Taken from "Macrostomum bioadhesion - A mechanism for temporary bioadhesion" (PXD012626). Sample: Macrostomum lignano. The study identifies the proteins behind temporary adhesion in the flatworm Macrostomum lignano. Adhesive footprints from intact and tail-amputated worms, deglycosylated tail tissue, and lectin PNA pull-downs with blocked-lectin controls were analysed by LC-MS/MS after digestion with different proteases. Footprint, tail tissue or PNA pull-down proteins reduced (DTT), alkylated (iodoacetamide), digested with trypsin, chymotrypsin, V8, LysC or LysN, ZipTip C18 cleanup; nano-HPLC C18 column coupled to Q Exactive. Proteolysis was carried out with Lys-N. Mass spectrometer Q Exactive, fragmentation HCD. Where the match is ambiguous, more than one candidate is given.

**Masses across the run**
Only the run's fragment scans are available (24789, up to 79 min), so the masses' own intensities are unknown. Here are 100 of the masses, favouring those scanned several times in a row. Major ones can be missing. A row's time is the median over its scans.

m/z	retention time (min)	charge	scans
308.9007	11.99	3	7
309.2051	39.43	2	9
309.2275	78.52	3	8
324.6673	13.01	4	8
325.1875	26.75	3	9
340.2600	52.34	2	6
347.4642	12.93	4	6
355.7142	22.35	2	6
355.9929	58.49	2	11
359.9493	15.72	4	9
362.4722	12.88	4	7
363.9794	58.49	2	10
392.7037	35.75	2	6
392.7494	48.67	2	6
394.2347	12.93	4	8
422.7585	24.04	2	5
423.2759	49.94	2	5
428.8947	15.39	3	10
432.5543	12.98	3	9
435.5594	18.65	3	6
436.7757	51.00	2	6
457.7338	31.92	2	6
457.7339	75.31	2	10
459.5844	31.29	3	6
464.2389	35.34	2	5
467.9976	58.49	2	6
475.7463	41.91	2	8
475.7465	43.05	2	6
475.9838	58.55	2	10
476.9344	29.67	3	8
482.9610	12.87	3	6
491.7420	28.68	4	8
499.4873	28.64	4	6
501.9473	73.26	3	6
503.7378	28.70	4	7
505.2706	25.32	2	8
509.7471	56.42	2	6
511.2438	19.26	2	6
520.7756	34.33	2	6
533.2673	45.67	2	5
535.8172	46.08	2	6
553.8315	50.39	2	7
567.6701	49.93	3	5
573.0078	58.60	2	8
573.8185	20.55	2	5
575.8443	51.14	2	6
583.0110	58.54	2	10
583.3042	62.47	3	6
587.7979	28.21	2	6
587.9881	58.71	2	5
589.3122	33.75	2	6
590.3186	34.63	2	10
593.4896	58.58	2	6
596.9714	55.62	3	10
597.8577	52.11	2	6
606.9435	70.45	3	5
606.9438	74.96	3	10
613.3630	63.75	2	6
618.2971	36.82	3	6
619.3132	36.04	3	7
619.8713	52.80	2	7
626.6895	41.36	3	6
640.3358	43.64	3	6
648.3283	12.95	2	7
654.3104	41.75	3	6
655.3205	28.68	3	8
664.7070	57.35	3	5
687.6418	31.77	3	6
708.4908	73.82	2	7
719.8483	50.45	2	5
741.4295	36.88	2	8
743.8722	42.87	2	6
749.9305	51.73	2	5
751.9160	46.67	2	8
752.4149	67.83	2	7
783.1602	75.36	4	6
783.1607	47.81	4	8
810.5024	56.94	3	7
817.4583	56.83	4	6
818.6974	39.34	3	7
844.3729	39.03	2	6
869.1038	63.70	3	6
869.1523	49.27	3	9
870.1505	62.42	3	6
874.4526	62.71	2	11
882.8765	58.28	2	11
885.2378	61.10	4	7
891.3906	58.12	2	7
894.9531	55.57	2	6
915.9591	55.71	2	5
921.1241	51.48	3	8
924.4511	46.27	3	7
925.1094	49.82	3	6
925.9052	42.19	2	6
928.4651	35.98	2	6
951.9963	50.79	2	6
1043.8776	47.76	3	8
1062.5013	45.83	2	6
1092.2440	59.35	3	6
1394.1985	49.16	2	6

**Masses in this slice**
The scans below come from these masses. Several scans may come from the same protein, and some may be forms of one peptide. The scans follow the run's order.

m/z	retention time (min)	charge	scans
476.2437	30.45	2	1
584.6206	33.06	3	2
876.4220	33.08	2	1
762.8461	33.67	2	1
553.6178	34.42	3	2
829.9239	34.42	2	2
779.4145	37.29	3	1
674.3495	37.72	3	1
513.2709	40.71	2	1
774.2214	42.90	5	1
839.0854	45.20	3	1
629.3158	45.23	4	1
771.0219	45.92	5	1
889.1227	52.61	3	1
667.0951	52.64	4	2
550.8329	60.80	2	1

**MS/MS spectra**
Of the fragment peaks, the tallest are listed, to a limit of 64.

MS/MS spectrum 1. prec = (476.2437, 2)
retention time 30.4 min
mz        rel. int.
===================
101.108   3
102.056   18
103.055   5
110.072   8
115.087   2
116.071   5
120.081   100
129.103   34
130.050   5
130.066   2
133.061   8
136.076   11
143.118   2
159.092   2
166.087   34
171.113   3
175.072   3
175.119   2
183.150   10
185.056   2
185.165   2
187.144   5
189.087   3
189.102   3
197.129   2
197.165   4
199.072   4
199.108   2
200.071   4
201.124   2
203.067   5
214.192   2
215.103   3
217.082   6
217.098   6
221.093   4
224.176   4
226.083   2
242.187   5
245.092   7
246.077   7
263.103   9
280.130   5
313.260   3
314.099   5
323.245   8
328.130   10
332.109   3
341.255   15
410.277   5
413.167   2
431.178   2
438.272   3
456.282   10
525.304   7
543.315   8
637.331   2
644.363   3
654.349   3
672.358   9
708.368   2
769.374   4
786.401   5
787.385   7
Matched peaks:
  166.087 y1 +F
  280.130 y2 +N
  242.187 b2 +KL
  341.255 b3 +V
  456.282 b4 +D
  543.315 b5 +S
  672.358 b6 +E
  786.401 b7 +N
  263.103 y2-NH3
  224.176 b2-H2O
  323.245 b3-H2O
  438.272 b4-H2O
  525.304 b5-H2O
  654.349 b6-H2O
  769.374 b7-NH3
  101.108 a1
  214.192 a2
  313.260 a3
  644.363 a6
  175.072 internal-DS-CO
  185.056 internal-DS-H2O
  189.087 internal-SE-CO
  199.072 internal-SE-H2O
  203.067 internal-DS
  215.103 internal-VD
  217.082 internal-SE
  314.099 internal-DSE-H2O
  332.109 internal-DSE
  431.178 internal-VDSE
  102.056 imm(E)
  120.081 imm(F)
Plausible peptides:
1. KLVDSENF, probability 0.99
Protein: FABP domain-containing protein (A0A1I8IW94)

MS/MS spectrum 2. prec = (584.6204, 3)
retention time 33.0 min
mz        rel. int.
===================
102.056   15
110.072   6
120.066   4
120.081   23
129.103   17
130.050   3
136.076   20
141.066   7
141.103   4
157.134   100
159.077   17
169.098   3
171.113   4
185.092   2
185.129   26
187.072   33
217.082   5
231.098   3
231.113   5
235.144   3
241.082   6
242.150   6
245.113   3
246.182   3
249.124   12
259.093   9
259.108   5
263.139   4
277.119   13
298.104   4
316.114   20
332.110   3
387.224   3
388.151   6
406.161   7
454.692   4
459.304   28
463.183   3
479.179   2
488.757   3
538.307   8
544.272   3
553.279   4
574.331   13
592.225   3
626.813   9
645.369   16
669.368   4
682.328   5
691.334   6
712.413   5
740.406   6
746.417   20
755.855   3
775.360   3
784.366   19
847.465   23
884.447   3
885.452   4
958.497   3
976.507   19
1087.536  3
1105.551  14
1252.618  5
Matched peaks:
  246.182 y2 +KV
  459.304 y4 +GR
  574.331 y5 +D
  645.369 y6 +A
  746.417 y7 +T
  847.465 y8 +T
  976.507 y9 +E
  488.757 y9^2+
  1105.551 y10 +E
  553.279 y10^2+
  1252.618 y11 +F
  626.813 y11^2+
  691.334 y12^2+ +E
  755.855 y13^2+ +E
  784.366 y14^2+ +G
  185.129 b2 +AL
  242.150 b3 +G
  958.497 y9-H2O
  1087.536 y10-H2O
  544.272 y10-H2O^2+
  682.328 y12-H2O^2+
  775.360 y14-H2O^2+
  157.134 a2
  159.077 internal-GE-CO
  171.113 internal-LG
  187.072 internal-GE
  231.098 internal-ET
  241.082 internal-EE-H2O
  249.124 internal-EF-CO
  259.093 internal-EE
  259.108 internal-EF-H2O
  277.119 internal-EF
  298.104 internal-GEE-H2O
  316.114 internal-GEE
  388.151 internal-EEF-H2O
  406.161 internal-EEF
  463.183 internal-GEEF
  102.056 imm(E)
  120.081 imm(F)
Plausible peptides:
1. ALGEEFEETTADGRKV, probability 0.99
Protein: FABP domain-containing protein (A0A1I8IW94)

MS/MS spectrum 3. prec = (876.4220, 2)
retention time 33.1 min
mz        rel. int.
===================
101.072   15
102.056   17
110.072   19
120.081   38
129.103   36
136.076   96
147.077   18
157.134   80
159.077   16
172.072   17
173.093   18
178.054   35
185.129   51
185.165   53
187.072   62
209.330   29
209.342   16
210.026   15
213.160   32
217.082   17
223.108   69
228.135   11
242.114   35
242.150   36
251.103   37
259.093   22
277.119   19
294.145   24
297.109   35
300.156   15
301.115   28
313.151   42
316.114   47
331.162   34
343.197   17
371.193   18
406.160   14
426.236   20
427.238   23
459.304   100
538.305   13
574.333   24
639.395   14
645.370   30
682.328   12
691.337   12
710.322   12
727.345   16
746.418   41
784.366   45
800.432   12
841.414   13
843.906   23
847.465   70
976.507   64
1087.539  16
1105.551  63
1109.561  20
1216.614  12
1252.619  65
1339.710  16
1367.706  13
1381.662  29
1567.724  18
Same neutral mass as scan 2, at another charge and at about the same time. Shared peaks include scan 2's y6, y7, y8, y9, y10, y11, y12^2+ and y14^2+.
Matched peaks:
  459.304 y4
  574.333 y5 +D
  645.370 y6 +A
  746.418 y7 +T
  847.465 y8 +T
  976.507 y9 +E
  1105.551 y10 +E
  1252.619 y11 +F
  1381.662 y12 +E
  691.337 y12^2+
  1567.724 y14 +GE
  784.366 y14^2+
  185.129 b2 +AL
  242.150 b3 +G
  371.193 b4 +E
  1087.539 y10-H2O
  682.328 y12-H2O^2+
  157.134 a2
  343.197 a4
  159.077 internal-GE-CO
  173.093 internal-TA
  187.072 internal-GE
  259.093 internal-EE
  277.119 internal-EF
  300.156 internal-LGE
  316.114 internal-GEE
  406.160 internal-EEF
  102.056 imm(E)
  120.081 imm(F)
Plausible peptides:
1. ALGEEFEETTADGRKV, probability 0.90
Protein: FABP domain-containing protein (A0A1I8IW94)

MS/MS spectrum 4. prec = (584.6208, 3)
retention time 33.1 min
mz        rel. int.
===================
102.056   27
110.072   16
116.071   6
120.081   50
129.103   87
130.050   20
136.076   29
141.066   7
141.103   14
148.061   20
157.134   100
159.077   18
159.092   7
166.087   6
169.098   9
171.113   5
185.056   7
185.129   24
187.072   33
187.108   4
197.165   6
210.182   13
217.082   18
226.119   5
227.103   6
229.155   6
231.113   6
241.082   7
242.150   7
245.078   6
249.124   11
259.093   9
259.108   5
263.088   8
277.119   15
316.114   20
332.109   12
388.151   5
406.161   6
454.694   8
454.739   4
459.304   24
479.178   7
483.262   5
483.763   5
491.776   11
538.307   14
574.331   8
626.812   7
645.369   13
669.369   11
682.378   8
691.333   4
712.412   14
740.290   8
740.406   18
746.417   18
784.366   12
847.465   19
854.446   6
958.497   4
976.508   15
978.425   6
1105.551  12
Same precursor as scan 2 and at about the same time. Shared peaks include that scan's y6, y7, y8, y9, y10, y11^2+, y12^2+ and y14^2+.
Matched peaks:
  459.304 y4
  574.331 y5 +D
  645.369 y6 +A
  746.417 y7 +T
  847.465 y8 +T
  976.508 y9 +E
  1105.551 y10 +E
  626.812 y11^2+ +F
  691.333 y12^2+ +E
  784.366 y14^2+ +GE
  185.129 b2 +AL
  242.150 b3 +G
  229.155 y2-NH3
  958.497 y9-H2O
  157.134 a2
  316.114 internal-GEE
  388.151 internal-EEF-H2O
  406.161 internal-EEF
  102.056 imm(E)
  120.081 imm(F)
Plausible peptides:
1. ALGEEFEETTADGRKV, probability 0.99
Protein: FABP domain-containing protein (A0A1I8IW94)

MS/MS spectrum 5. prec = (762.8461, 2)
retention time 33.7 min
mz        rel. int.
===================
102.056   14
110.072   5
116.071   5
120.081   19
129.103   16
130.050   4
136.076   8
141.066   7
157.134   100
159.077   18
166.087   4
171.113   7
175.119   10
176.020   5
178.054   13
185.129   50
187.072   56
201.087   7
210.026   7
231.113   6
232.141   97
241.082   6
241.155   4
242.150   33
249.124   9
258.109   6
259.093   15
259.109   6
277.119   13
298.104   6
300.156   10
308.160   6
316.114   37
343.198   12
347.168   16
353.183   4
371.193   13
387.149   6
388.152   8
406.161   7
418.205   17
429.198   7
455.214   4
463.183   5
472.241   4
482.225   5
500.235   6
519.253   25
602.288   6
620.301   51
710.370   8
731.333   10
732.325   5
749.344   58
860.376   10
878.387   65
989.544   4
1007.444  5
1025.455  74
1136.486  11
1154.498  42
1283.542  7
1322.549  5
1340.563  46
Relative to scan 3, this peptide measures about 227.15 Da lighter. Shared peaks include that scan's b2, b3 and b4. Shifted by that mass: that scan's y7 to 519.253 (y5 here), y8 to 620.301 (y6 here), y9 to 749.344 (y7 here), y10 to 878.387 (y8 here), y11 to 1025.455 (y9 here).
Matched peaks:
  175.119 y1 +R
  232.141 y2 +G
  347.168 y3 +D
  418.205 y4 +A
  519.253 y5 +T
  620.301 y6 +T
  749.344 y7 +E
  878.387 y8 +E
  1025.455 y9 +F
  1154.498 y10 +E
  1283.542 y11 +E
  1340.563 y12 +G
  185.129 b2 +AL
  242.150 b3 +G
  371.193 b4 +E
  500.235 b5 +E
  602.288 y6-H2O
  731.333 y7-H2O
  732.325 y7-NH3
  860.376 y8-H2O
  1007.444 y9-H2O
  1136.486 y10-H2O
  1322.549 y12-H2O
  353.183 b4-H2O
  482.225 b5-H2O
  157.134 a2
  343.198 a4
  472.241 a5
  159.077 internal-GE-CO
  171.113 internal-LG
  187.072 internal-GE
  241.082 internal-EE-H2O
  249.124 internal-EF-CO
  259.093 internal-EE
  259.109 internal-EF-H2O
  277.119 internal-EF
  298.104 internal-GEE-H2O
  300.156 internal-LGE
  316.114 internal-GEE
  388.152 internal-EEF-H2O
  406.161 internal-EEF
  429.198 internal-LGEE
  463.183 internal-GEEF
  102.056 imm(E)
  120.081 imm(F)
Plausible peptides:
1. ALGEEFEETTADGR, probability 0.99
Protein: FABP domain-containing protein (A0A1I8IW94)

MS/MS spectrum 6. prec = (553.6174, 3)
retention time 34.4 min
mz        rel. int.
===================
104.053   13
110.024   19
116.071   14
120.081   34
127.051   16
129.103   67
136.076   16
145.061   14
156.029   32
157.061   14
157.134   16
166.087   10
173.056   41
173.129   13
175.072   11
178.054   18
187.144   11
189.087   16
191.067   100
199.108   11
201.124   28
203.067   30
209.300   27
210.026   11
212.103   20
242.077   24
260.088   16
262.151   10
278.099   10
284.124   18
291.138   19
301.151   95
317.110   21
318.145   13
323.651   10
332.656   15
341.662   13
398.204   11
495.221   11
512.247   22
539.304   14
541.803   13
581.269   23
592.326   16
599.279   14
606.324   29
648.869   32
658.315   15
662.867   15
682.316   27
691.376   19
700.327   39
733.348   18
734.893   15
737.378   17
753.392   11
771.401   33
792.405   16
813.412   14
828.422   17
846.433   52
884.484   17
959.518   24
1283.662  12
Matched peaks:
  191.067 y2 +DG
  278.099 y3 +S
  733.348 y7
  846.433 y8 +I
  959.518 y9 +I
  301.151 b3 +KGD
  398.204 b4 +P
  512.247 b5 +N
  599.279 b6 +S
  700.327 b7 +T
  813.412 b8 +I
  541.803 b10^2+ +IR
  606.324 b11^2+ +E
  662.867 b12^2+ +L
  691.376 b13^2+ +G
  734.893 b14^2+ +S
  792.405 b15^2+ +D
  173.056 y2-H2O
  260.088 y3-H2O
  317.110 y4-H2O
  828.422 y8-H2O
  284.124 b3-NH3
  495.221 b5-NH3
  581.269 b6-H2O
  291.138 b6-H2O^2+
  682.316 b7-H2O
  341.662 b7-H2O^2+
  127.051 internal-GS-H2O
  145.061 internal-GS
  175.072 internal-SD-CO
  189.087 internal-ST
  203.067 internal-SD
  212.103 internal-PN
Plausible peptides:
1. KGDPNSTIIRELGSDG, probability 0.99
Protein: FABP domain-containing protein (A0A1I8IW94)

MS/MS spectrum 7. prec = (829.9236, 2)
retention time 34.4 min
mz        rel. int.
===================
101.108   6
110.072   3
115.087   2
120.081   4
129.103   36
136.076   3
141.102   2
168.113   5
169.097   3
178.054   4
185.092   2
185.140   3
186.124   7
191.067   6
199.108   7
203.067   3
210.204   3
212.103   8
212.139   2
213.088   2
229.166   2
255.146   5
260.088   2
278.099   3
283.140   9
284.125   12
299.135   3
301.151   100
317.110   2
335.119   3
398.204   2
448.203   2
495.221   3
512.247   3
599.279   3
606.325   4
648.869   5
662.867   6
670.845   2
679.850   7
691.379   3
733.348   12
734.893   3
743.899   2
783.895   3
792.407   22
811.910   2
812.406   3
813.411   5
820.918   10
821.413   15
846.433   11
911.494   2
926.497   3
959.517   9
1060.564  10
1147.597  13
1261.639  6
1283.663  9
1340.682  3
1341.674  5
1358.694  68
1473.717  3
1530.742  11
The same neutral mass as scan 6, in a different charge state and at about the same time. Shared peaks include that scan's b13^2+, b14^2+, b15^2+, y2, y3, y7, y8 and y9.
Matched peaks:
  191.067 y2 +DG
  278.099 y3 +S
  335.119 y4 +G
  448.203 y5 +L
  733.348 y7 +RE
  846.433 y8 +I
  959.517 y9 +I
  1060.564 y10 +T
  1147.597 y11 +S
  1261.639 y12 +N
  1358.694 y13 +P
  679.850 y13^2+
  1473.717 y14 +D
  1530.742 y15 +G
  186.124 b2 +KG
  301.151 b3 +D
  398.204 b4 +P
  512.247 b5 +N
  599.279 b6 +S
  813.411 b8 +TI
  926.497 b9 +I
  606.325 b11^2+ +RE
  662.867 b12^2+ +L
  691.379 b13^2+ +G
  734.893 b14^2+ +S
  792.407 b15^2+ +D
  260.088 y3-H2O
  317.110 y4-H2O
  1340.682 y13-H2O
  1341.674 y13-NH3
  670.845 y13-H2O^2+
  168.113 b2-H2O
  169.097 b2-NH3
  283.140 b3-H2O
  284.125 b3-NH3
  495.221 b5-NH3
  783.895 b15-NH3^2+
  101.108 a1
  820.918 prec-H2O^2+
  821.413 prec-NH3^2+
  185.092 internal-DP-CO
  203.067 internal-SD
  212.103 internal-PN
  213.088 internal-DP
  299.135 internal-PNS
Plausible peptides:
1. KGDPNSTIIRELGSDG, probability 0.99
Protein: FABP domain-containing protein (A0A1I8IW94)

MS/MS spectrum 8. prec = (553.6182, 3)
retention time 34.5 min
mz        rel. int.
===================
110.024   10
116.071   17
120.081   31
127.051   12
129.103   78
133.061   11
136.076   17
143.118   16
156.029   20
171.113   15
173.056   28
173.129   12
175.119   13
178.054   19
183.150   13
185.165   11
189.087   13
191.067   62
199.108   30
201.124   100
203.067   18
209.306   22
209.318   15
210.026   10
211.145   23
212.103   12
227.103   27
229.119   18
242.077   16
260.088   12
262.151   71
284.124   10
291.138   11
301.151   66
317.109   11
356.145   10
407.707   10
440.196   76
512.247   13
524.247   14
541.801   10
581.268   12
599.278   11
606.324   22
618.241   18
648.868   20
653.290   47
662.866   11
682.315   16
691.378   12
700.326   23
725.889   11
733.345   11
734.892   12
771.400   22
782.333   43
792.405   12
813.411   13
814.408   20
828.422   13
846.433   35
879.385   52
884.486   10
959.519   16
The same neutral mass as scan 7, at another charge and at about the same time. The peaks in common include that scan's b12^2+, b13^2+, b14^2+, b15^2+, y2, y7, y8 and y9.
Matched peaks:
  191.067 y2 +DG
  733.345 y7
  846.433 y8 +I
  959.519 y9 +I
  301.151 b3 +KGD
  512.247 b5 +PN
  599.278 b6 +S
  700.326 b7 +T
  813.411 b8 +I
  541.801 b10^2+ +IR
  606.324 b11^2+ +E
  662.866 b12^2+ +L
  691.378 b13^2+ +G
  734.892 b14^2+ +S
  792.405 b15^2+ +D
  173.056 y2-H2O
  260.088 y3-H2O
  317.109 y4-H2O
  828.422 y8-H2O
  284.124 b3-NH3
  581.268 b6-H2O
  291.138 b6-H2O^2+
  682.315 b7-H2O
  725.889 b14-H2O^2+
Plausible peptides:
1. KGDPNSTIIRELGSDG, probability 0.99
Protein: FABP domain-containing protein (A0A1I8IW94)

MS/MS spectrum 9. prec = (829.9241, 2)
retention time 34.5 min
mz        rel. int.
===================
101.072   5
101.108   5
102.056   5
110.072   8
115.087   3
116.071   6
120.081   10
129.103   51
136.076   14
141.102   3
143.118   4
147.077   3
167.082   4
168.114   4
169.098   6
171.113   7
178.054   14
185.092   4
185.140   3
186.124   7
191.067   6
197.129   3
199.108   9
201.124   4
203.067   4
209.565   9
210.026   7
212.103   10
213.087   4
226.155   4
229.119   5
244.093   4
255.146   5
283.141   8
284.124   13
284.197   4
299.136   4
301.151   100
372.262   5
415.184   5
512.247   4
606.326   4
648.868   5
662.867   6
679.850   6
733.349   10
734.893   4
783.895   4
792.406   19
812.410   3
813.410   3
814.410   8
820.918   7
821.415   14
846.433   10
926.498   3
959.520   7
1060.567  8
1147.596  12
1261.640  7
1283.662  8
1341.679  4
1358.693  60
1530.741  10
Same neutral mass as scan 8, at another charge and at about the same time. Shared peaks include that scan's b11^2+, b12^2+, b14^2+, b15^2+, y2, y7, y8 and y9.
Matched peaks:
  191.067 y2 +DG
  733.349 y7
  846.433 y8 +I
  959.520 y9 +I
  1060.567 y10 +T
  1147.596 y11 +S
  1261.640 y12 +N
  1358.693 y13 +P
  679.850 y13^2+
  1530.741 y15 +GD
  186.124 b2 +KG
  301.151 b3 +D
  512.247 b5 +PN
  813.410 b8 +STI
  926.498 b9 +I
  606.326 b11^2+ +RE
  662.867 b12^2+ +L
  734.893 b14^2+ +GS
  792.406 b15^2+ +D
  1341.679 y13-NH3
  168.114 b2-H2O
  169.098 b2-NH3
  283.141 b3-H2O
  284.124 b3-NH3
  783.895 b15-NH3^2+
  101.108 a1
  820.918 prec-H2O^2+
  821.415 prec-NH3^2+
  143.118 internal-LG-CO
  171.113 internal-LG
  185.092 internal-DP-CO
  203.067 internal-SD
  212.103 internal-PN
  213.087 internal-DP
  299.136 internal-PNS
  102.056 imm(E)
Plausible peptides:
1. KGDPNSTIIRELGSDG, probability 0.99
Protein: FABP domain-containing protein (A0A1I8IW94)

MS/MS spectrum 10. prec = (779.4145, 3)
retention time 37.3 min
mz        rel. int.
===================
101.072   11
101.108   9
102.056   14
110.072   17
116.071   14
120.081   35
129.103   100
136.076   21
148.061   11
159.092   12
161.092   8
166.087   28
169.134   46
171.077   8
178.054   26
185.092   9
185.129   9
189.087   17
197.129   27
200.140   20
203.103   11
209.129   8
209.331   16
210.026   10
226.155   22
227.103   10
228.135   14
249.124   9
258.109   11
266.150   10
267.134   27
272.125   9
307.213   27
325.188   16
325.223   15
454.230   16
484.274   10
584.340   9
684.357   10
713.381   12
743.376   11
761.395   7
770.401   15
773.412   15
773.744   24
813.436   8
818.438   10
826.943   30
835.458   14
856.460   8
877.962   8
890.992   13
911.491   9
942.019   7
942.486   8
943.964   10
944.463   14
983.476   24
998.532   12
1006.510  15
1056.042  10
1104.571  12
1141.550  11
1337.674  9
Matched peaks:
  166.087 y1 +F
  267.134 y2 +T
  684.357 y6
  713.381 y13^2+
  877.962 y16^2+ +ISE
  942.486 y17^2+ +E
  1006.510 y18^2+ +Q
  1056.042 y19^2+ +V
  1104.571 y20^2+ +P
  226.155 b2 +KP
  325.223 b3 +V
  911.491 b8
  770.401 b14^2+
  826.943 b15^2+ +I
  890.992 b16^2+ +K
  249.124 y2-H2O
  209.129 b2-NH3
  307.213 b3-H2O
  761.395 b14-H2O^2+
  818.438 b15-NH3^2+
  101.108 a1
  773.412 prec-H2O^3+
  773.744 prec-NH3^3+
  258.109 internal-EAG
  325.188 internal-PVQ
  454.230 internal-PVQE
  101.072 imm(Q)
  102.056 imm(E)
  120.081 imm(F)
  159.092 imm(W)
Plausible peptides:
1. KPVQEISEAGGRWTIKTTSTF, probability 0.99
Protein: FABP domain-containing protein (A0A1I8IW94)

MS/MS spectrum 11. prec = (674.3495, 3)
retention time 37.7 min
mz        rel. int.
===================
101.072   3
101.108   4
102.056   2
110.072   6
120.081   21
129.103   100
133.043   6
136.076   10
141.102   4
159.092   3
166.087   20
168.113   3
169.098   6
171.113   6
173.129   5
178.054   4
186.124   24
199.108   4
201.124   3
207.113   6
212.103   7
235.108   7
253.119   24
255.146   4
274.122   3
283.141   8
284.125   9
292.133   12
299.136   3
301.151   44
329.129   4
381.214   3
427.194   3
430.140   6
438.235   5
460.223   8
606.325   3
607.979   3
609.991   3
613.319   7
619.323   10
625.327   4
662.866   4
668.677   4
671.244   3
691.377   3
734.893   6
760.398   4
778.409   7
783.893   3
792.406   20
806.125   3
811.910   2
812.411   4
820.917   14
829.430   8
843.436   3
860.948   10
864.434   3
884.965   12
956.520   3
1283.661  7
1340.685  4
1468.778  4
Against scan 9, this peptide measures about 362.19 Da heavier. The peaks in common include that scan's b2, b3, b11^2+, b12^2+, b14^2+ and b15^2+. Moved by the same mass, divided by the ion's charge: that scan's y13^2+ to 860.948 (y16^2+ here).
Matched peaks:
  166.087 y1 +F
  253.119 y2 +S
  381.214 y3 +K
  438.235 y4 +G
  860.948 y16^2+
  186.124 b2 +KG
  301.151 b3 +D
  606.325 b11^2+
  662.866 b12^2+ +L
  691.377 b13^2+ +G
  1468.778 b14 +S
  734.893 b14^2+
  792.406 b15^2+ +D
  820.917 b16^2+ +G
  884.965 b17^2+ +K
  235.108 y2-H2O
  168.113 b2-H2O
  169.098 b2-NH3
  283.141 b3-H2O
  284.125 b3-NH3
  783.893 b15-NH3^2+
  811.910 b16-H2O^2+
  101.108 a1
  668.677 prec-NH3^3+
  171.113 internal-LG
  212.103 internal-PN
  299.136 internal-PNS
  102.056 imm(E)
  120.081 imm(F)
  812.411 b16-H2O^2+ 13C
Plausible peptides:
1. KGDPNSTIIRELGSDGKSF, probability 0.99
Protein: FABP domain-containing protein (A0A1I8IW94)

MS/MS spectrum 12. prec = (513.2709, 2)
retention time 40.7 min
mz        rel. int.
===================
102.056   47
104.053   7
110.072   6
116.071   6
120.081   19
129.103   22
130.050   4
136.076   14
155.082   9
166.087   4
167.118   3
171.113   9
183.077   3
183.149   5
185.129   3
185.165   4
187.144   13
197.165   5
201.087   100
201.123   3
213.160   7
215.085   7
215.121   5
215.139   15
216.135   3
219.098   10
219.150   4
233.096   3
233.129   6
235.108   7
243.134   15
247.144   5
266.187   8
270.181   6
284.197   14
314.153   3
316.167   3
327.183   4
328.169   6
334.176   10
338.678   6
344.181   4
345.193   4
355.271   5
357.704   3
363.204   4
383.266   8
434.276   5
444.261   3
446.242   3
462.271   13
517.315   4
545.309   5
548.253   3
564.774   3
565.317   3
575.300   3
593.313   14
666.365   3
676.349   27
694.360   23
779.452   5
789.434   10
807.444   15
Matched peaks:
  219.098 y2 +EA
  216.135 b2 +KS
  363.204 b3 +F
  462.271 b4 +V
  593.313 b5 +M
  694.360 b6 +T
  807.444 b7 +L
  201.087 y2-H2O
  345.193 b3-H2O
  444.261 b4-H2O
  575.300 b5-H2O
  676.349 b6-H2O
  338.678 b6-H2O^2+
  789.434 b7-H2O
  434.276 a4
  565.317 a5
  666.365 a6
  779.452 a7
  187.144 internal-TL-CO
  215.085 internal-MT-H2O
  215.139 internal-TL
  219.150 internal-FV-CO
  233.096 internal-MT
  235.108 internal-SF
  243.134 internal-LE
  247.144 internal-FV
  316.167 internal-SFV-H2O
  334.176 internal-SFV
  344.181 internal-TLE
  102.056 imm(E)
  104.053 imm(M)
  120.081 imm(F)
Plausible peptides:
1. KSFVMTLEA, probability 0.99
Protein: FABP domain-containing protein (A0A1I8IW94)

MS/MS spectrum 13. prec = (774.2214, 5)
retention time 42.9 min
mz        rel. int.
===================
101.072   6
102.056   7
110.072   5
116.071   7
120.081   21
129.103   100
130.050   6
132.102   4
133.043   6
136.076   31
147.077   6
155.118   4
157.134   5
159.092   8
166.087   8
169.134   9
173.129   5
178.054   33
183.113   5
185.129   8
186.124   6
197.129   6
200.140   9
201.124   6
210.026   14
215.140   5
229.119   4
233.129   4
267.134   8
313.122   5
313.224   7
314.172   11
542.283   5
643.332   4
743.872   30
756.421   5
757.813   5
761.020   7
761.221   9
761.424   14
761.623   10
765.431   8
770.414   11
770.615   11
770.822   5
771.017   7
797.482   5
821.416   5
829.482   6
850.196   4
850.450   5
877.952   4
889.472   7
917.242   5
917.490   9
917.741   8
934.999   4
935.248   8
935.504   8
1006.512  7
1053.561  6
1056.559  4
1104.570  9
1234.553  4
Matched peaks:
  166.087 y1 +F
  267.134 y2 +T
  821.416 y15^2+
  877.952 y16^2+ +I
  1006.512 y18^2+ +QE
  1104.570 y20^2+ +PV
  200.140 b2 +KA
  313.224 b3 +L
  765.431 b16^2+
  829.482 b17^2+ +K
  183.113 b2-NH3
  756.421 b16-H2O^2+
  761.020 prec-CH4SO^5+
  770.414 prec-NH3^5+
  101.072 imm(Q)
  102.056 imm(E)
  120.081 imm(F)
  159.092 imm(W)
  761.221 prec-CH4SO^5+ 13C
  761.424 prec-CH4SO^5+ 13C2
  761.623 prec-CH4SO^5+ 13C3
  770.615 prec-NH3^5+ 13C
  770.822 prec-NH3^5+ 13C2
  771.017 prec-NH3^5+ 13C3
Plausible peptides:
1. KALGVGLVM[Oxidation]RTAGSTAKPVQEISEAGGRWTIKTTSTF as its M+2 isotope, probability 0.90
Protein: FABP domain-containing protein (A0A1I8IW94)

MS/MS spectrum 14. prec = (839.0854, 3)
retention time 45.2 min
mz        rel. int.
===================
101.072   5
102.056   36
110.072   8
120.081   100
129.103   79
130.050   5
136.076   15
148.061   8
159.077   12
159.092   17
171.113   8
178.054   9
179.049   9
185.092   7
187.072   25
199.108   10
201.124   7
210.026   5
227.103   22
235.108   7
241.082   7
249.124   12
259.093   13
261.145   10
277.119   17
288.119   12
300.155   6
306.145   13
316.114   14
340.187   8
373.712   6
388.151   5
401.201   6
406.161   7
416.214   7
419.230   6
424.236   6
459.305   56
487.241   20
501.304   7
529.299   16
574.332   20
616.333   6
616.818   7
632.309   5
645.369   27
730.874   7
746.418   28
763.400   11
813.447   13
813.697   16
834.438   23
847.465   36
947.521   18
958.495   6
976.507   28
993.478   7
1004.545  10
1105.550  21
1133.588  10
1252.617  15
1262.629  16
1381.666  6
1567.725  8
Matched peaks:
  459.305 y4
  574.332 y5 +D
  645.369 y6 +A
  746.418 y7 +T
  373.712 y7^2+
  847.465 y8 +T
  424.236 y8^2+
  976.507 y9 +E
  1105.550 y10 +E
  1252.617 y11 +F
  1381.666 y12 +E
  1567.725 y14 +GE
  993.478 y18^2+
  416.214 b4
  529.299 b5 +I
  616.333 b6 +S
  763.400 b7 +F
  834.438 b8 +A
  947.521 b9 +L
  1004.545 b10 +G
  1133.588 b11 +E
  1262.629 b12 +E
  958.495 y9-H2O
  199.108 b2-NH3
  300.155 b6-NH3^2+
  501.304 a5
  159.077 internal-SA
  171.113 internal-LG
  187.072 internal-GE
  201.124 internal-IS
  235.108 internal-SF
  241.082 internal-EE-H2O
  249.124 internal-EF-CO
  259.093 internal-EE
  277.119 internal-EF
  288.119 internal-SAE
  306.145 internal-SFA
  316.114 internal-GEE
  388.151 internal-EEF-H2O
  401.201 internal-SAEI
  406.161 internal-EEF
  419.230 internal-ISFA
  102.056 imm(E)
  120.081 imm(F)
Plausible peptides:
1. KSAEISFALGEEFEETTADGRKV as its M+1 isotope, probability 0.99
Protein: FABP domain-containing protein (A0A1I8IW94)

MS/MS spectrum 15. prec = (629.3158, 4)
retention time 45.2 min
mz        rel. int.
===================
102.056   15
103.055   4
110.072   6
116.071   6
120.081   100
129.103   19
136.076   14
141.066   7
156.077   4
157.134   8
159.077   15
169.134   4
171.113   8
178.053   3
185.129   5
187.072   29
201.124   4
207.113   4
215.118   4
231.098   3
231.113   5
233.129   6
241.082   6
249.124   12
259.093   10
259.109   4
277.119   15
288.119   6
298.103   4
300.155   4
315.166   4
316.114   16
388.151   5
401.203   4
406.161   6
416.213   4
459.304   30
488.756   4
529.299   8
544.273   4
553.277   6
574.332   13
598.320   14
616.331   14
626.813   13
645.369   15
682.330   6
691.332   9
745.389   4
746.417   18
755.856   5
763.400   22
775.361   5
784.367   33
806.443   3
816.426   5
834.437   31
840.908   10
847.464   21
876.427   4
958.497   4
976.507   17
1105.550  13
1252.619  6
Compared with scan 4, this peptide measures about 762.39 Da heavier. Shared peaks include scan 4's y6, y7, y8, y9, y10, y11^2+, y12^2+ and y14^2+.
Matched peaks:
  459.304 y4
  574.332 y5 +D
  645.369 y6 +A
  746.417 y7 +T
  847.464 y8 +T
  976.507 y9 +E
  488.756 y9^2+
  1105.550 y10 +E
  553.277 y10^2+
  1252.619 y11 +F
  626.813 y11^2+
  691.332 y12^2+ +E
  755.856 y13^2+ +E
  784.367 y14^2+ +G
  840.908 y15^2+ +L
  876.427 y16^2+ +A
  416.213 b4
  529.299 b5 +I
  616.331 b6 +S
  763.400 b7 +F
  834.437 b8 +A
  958.497 y9-H2O
  544.273 y10-H2O^2+
  682.330 y12-H2O^2+
  775.361 y14-H2O^2+
  598.320 b6-H2O
  300.155 b6-NH3^2+
  745.389 b7-H2O
  816.426 b8-H2O
  806.443 a8
  141.066 internal-SA-H2O
  157.134 internal-AL-CO
  159.077 internal-SA
  171.113 internal-LG
  185.129 internal-AL
  187.072 internal-GE
  201.124 internal-IS
  231.098 internal-ET
  241.082 internal-EE-H2O
  249.124 internal-EF-CO
  259.093 internal-EE
  259.109 internal-EF-H2O
  277.119 internal-EF
  288.119 internal-SAE
  298.103 internal-GEE-H2O
  316.114 internal-GEE
  388.151 internal-EEF-H2O
  401.203 internal-SAEI
  406.161 internal-EEF
  102.056 imm(E)
  120.081 imm(F)
Plausible peptides:
1. KSAEISFALGEEFEETTADGRKV, probability 0.99
Protein: FABP domain-containing protein (A0A1I8IW94)

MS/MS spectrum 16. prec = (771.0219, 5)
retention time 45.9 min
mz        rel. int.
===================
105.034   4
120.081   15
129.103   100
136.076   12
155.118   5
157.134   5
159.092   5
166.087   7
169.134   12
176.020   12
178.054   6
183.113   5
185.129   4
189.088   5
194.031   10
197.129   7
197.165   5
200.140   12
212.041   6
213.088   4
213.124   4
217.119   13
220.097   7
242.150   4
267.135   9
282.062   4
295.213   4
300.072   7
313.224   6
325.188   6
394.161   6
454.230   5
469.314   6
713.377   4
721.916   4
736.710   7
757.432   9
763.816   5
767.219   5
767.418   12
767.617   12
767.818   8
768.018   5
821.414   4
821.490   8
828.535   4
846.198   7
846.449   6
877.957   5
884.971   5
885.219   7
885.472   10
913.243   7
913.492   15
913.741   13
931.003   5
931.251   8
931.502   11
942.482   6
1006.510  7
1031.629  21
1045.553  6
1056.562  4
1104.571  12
Matched peaks:
  166.087 y1 +F
  267.135 y2 +T
  713.377 y13^2+
  821.414 y15^2+ +SE
  877.957 y16^2+ +I
  942.482 y17^2+ +E
  1006.510 y18^2+ +Q
  1104.571 y20^2+ +PV
  736.710 y20^3+
  200.140 b2 +KA
  313.224 b3 +L
  469.314 b5 +GV
  721.916 b15^2+
  757.432 b16^2+ +A
  183.113 b2-NH3
  295.213 b3-H2O
  767.219 prec-NH3^5+
  242.150 internal-ALG
  325.188 internal-PVQ
  454.230 internal-PVQE
  120.081 imm(F)
  159.092 imm(W)
  767.418 prec-NH3^5+ 13C
  767.617 prec-NH3^5+ 13C2
  767.818 prec-NH3^5+ 13C3
Plausible peptides:
1. KALGVGLVMRTAGSTAKPVQEISEAGGRWTIKTTSTF as its M+2 isotope, probability 0.90
Protein: FABP domain-containing protein (A0A1I8IW94)

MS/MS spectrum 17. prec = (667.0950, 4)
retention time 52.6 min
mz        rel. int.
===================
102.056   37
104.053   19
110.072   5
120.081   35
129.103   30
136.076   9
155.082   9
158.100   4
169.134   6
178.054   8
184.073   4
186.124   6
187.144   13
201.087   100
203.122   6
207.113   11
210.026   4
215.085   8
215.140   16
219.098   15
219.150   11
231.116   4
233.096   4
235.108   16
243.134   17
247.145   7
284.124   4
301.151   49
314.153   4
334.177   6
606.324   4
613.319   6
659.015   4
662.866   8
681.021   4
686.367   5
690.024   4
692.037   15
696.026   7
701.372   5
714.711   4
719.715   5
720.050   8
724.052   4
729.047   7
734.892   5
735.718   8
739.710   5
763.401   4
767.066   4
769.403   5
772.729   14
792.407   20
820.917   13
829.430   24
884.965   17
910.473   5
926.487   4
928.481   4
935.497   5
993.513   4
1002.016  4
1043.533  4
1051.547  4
Relative to scan 11, this peptide measures about 644.32 Da heavier. Shared peaks include scan 11's b2, b3, b11^2+, b12^2+, b14^2+, b15^2+, b16^2+ and b17^2+.
Matched peaks:
  219.098 y2 +EA
  186.124 b2 +KG
  301.151 b3 +D
  606.324 b11^2+
  662.866 b12^2+ +L
  734.892 b14^2+ +GS
  792.407 b15^2+ +D
  820.917 b16^2+ +G
  884.965 b17^2+ +K
  928.481 b18^2+ +S
  1002.016 b19^2+ +F
  1051.547 b20^2+ +V
  701.372 b20^3+
  201.087 y2-H2O
  284.124 b3-NH3
  187.144 internal-TI-CO
  203.122 internal-VM-CO
  207.113 internal-SF-CO
  215.085 internal-MT-H2O
  215.140 internal-TI
  219.150 internal-FV-CO
  231.116 internal-VM
  233.096 internal-MT
  235.108 internal-SF
  243.134 internal-EL
  247.145 internal-FV
  334.177 internal-SFV
  102.056 imm(E)
  104.053 imm(M)
  120.081 imm(F)
Plausible peptides:
1. KGDPNSTIIRELGSDGKSFVMTLEA, probability 0.99
Protein: FABP domain-containing protein (A0A1I8IW94)

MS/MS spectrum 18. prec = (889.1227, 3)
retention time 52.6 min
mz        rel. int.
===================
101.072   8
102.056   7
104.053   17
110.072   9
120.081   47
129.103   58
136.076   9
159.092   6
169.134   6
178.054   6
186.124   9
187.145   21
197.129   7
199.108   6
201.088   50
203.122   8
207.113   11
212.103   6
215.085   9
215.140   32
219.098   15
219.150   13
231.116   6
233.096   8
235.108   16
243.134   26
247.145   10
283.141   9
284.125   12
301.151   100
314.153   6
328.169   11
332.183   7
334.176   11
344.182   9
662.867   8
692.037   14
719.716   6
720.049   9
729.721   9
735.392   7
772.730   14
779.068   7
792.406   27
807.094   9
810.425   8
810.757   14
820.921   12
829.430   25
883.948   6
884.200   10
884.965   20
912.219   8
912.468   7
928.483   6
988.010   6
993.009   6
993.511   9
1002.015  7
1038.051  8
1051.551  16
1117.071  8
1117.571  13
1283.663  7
The same neutral mass as scan 17, at another charge and at about the same time. The peaks in common include scan 17's b12^2+, b15^2+, b16^2+, b17^2+, b18^2+, b19^2+, b20^2+ and y2.
Matched peaks:
  219.098 y2 +EA
  332.183 y3 +L
  186.124 b2 +KG
  301.151 b3 +D
  662.867 b12^2+
  792.406 b15^2+ +GSD
  820.921 b16^2+ +G
  884.965 b17^2+ +K
  928.483 b18^2+ +S
  1002.015 b19^2+ +F
  1051.551 b20^2+ +V
  1117.071 b21^2+ +M
  201.088 y2-H2O
  283.141 b3-H2O
  284.125 b3-NH3
  993.009 b19-H2O^2+
  993.511 b19-NH3^2+
  187.145 internal-TI-CO
  197.129 internal-TI-H2O
  203.122 internal-VM-CO
  207.113 internal-SF-CO
  212.103 internal-PN
  215.085 internal-MT-H2O
  215.140 internal-TI
  219.150 internal-FV-CO
  231.116 internal-VM
  233.096 internal-MT
  235.108 internal-SF
  243.134 internal-EL
  247.145 internal-FV
  334.176 internal-SFV
  344.182 internal-TLE
  102.056 imm(E)
  104.053 imm(M)
  120.081 imm(F)
  1117.571 b21^2+ 13C
Plausible peptides:
1. KGDPNSTIIRELGSDGKSFVMTLEA, probability 0.99
Protein: FABP domain-containing protein (A0A1I8IW94)

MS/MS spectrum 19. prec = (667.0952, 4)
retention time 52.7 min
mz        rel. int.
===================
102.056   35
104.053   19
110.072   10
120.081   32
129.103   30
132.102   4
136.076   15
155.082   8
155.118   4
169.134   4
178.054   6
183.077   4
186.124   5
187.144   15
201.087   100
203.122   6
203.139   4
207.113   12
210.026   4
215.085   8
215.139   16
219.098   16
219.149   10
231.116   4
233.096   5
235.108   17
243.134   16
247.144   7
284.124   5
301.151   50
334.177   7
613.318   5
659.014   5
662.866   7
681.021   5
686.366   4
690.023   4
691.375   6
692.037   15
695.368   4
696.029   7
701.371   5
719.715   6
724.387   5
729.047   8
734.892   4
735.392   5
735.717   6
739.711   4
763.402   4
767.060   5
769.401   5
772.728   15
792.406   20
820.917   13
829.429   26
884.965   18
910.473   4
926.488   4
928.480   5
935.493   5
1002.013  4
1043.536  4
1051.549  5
Same precursor as scan 17 and at about the same time. The peaks in common include that scan's b15^2+, b16^2+, b17^2+, b18^2+, b19^2+, b20^2+, b20^3+ and y2.
Matched peaks:
  219.098 y2 +EA
  186.124 b2 +KG
  301.151 b3 +D
  926.488 b9
  662.866 b12^2+ +REL
  691.375 b13^2+ +G
  734.892 b14^2+ +S
  792.406 b15^2+ +D
  820.917 b16^2+ +G
  884.965 b17^2+ +K
  928.480 b18^2+ +S
  1002.013 b19^2+ +F
  1051.549 b20^2+ +V
  701.371 b20^3+
  201.087 y2-H2O
  284.124 b3-NH3
  187.144 internal-TI-CO
  203.122 internal-VM-CO
  207.113 internal-SF-CO
  215.085 internal-MT-H2O
  215.139 internal-TI
  219.149 internal-FV-CO
  231.116 internal-VM
  233.096 internal-MT
  235.108 internal-SF
  243.134 internal-EL
  247.144 internal-FV
  334.177 internal-SFV
  102.056 imm(E)
  104.053 imm(M)
  120.081 imm(F)
  735.392 b14^2+ 13C
Plausible peptides:
1. KGDPNSTIIRELGSDGKSFVMTLEA, probability 0.99
Protein: FABP domain-containing protein (A0A1I8IW94)

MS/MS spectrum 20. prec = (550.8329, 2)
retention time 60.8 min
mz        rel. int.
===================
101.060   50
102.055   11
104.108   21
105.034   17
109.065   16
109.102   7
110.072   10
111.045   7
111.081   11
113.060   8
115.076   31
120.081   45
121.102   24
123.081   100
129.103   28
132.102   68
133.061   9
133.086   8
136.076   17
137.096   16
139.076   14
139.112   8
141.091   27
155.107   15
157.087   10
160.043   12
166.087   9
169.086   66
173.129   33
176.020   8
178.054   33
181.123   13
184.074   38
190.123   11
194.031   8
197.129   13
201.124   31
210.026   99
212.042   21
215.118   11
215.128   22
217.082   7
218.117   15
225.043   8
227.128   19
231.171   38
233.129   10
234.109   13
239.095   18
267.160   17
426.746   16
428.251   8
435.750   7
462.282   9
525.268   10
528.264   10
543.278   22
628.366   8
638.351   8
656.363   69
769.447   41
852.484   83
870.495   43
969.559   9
Matched peaks:
  132.102 y1 +L
  231.171 y2 +V
  428.251 b4
  543.278 b5 +D
  656.363 b6 +L
  769.447 b7 +L
  870.495 b8 +T
  435.750 b8^2+
  969.559 b9 +V
  525.268 b5-H2O
  638.351 b6-H2O
  852.484 b8-H2O
  426.746 b8-H2O^2+
  628.366 a6
  102.055 imm(E)
Plausible peptides:
1. KGLEDLLTVL, probability 0.99
Protein: SRP40_C domain-containing protein (A0A1I8I3W3)

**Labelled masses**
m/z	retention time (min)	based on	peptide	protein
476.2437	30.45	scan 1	KLVDSENF	FABP domain-containing protein (A0A1I8IW94)
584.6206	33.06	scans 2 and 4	ALGEEFEETTADGRKV	FABP domain-containing protein (A0A1I8IW94)
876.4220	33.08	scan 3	ALGEEFEETTADGRKV	FABP domain-containing protein (A0A1I8IW94)
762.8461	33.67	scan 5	ALGEEFEETTADGR	FABP domain-containing protein (A0A1I8IW94)
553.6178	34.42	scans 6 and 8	KGDPNSTIIRELGSDG	FABP domain-containing protein (A0A1I8IW94)
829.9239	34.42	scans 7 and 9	KGDPNSTIIRELGSDG	FABP domain-containing protein (A0A1I8IW94)
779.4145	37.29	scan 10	KPVQEISEAGGRWTIKTTSTF	FABP domain-containing protein (A0A1I8IW94)
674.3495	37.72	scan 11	KGDPNSTIIRELGSDGKSF	FABP domain-containing protein (A0A1I8IW94)
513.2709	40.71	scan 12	KSFVMTLEA	FABP domain-containing protein (A0A1I8IW94)
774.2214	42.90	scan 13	KALGVGLVM[Oxidation]RTAGSTAKPVQEISEAGGRWTIKTTSTF as its M+2 isotope	FABP domain-containing protein (A0A1I8IW94)
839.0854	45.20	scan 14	KSAEISFALGEEFEETTADGRKV as its M+1 isotope	FABP domain-containing protein (A0A1I8IW94)
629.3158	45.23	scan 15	KSAEISFALGEEFEETTADGRKV	FABP domain-containing protein (A0A1I8IW94)
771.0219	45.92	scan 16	KALGVGLVMRTAGSTAKPVQEISEAGGRWTIKTTSTF as its M+2 isotope	FABP domain-containing protein (A0A1I8IW94)
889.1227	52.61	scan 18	KGDPNSTIIRELGSDGKSFVMTLEA	FABP domain-containing protein (A0A1I8IW94)
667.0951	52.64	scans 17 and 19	KGDPNSTIIRELGSDGKSFVMTLEA	FABP domain-containing protein (A0A1I8IW94)
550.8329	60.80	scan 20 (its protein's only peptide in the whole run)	KGLEDLLTVL	SRP40_C domain-containing protein (A0A1I8I3W3) (rests on one peptide)

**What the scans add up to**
- Scans 1, 2, 3, 4, 5, 6, 7, 8, 9, 10, 11, 12, 13, 14, 15, 16, 17, 18 and 19: 10 peptides of FABP domain-containing protein (A0A1I8IW94). These scans cover residues 200-207, 212-271 and 287-311 of its 790 residues.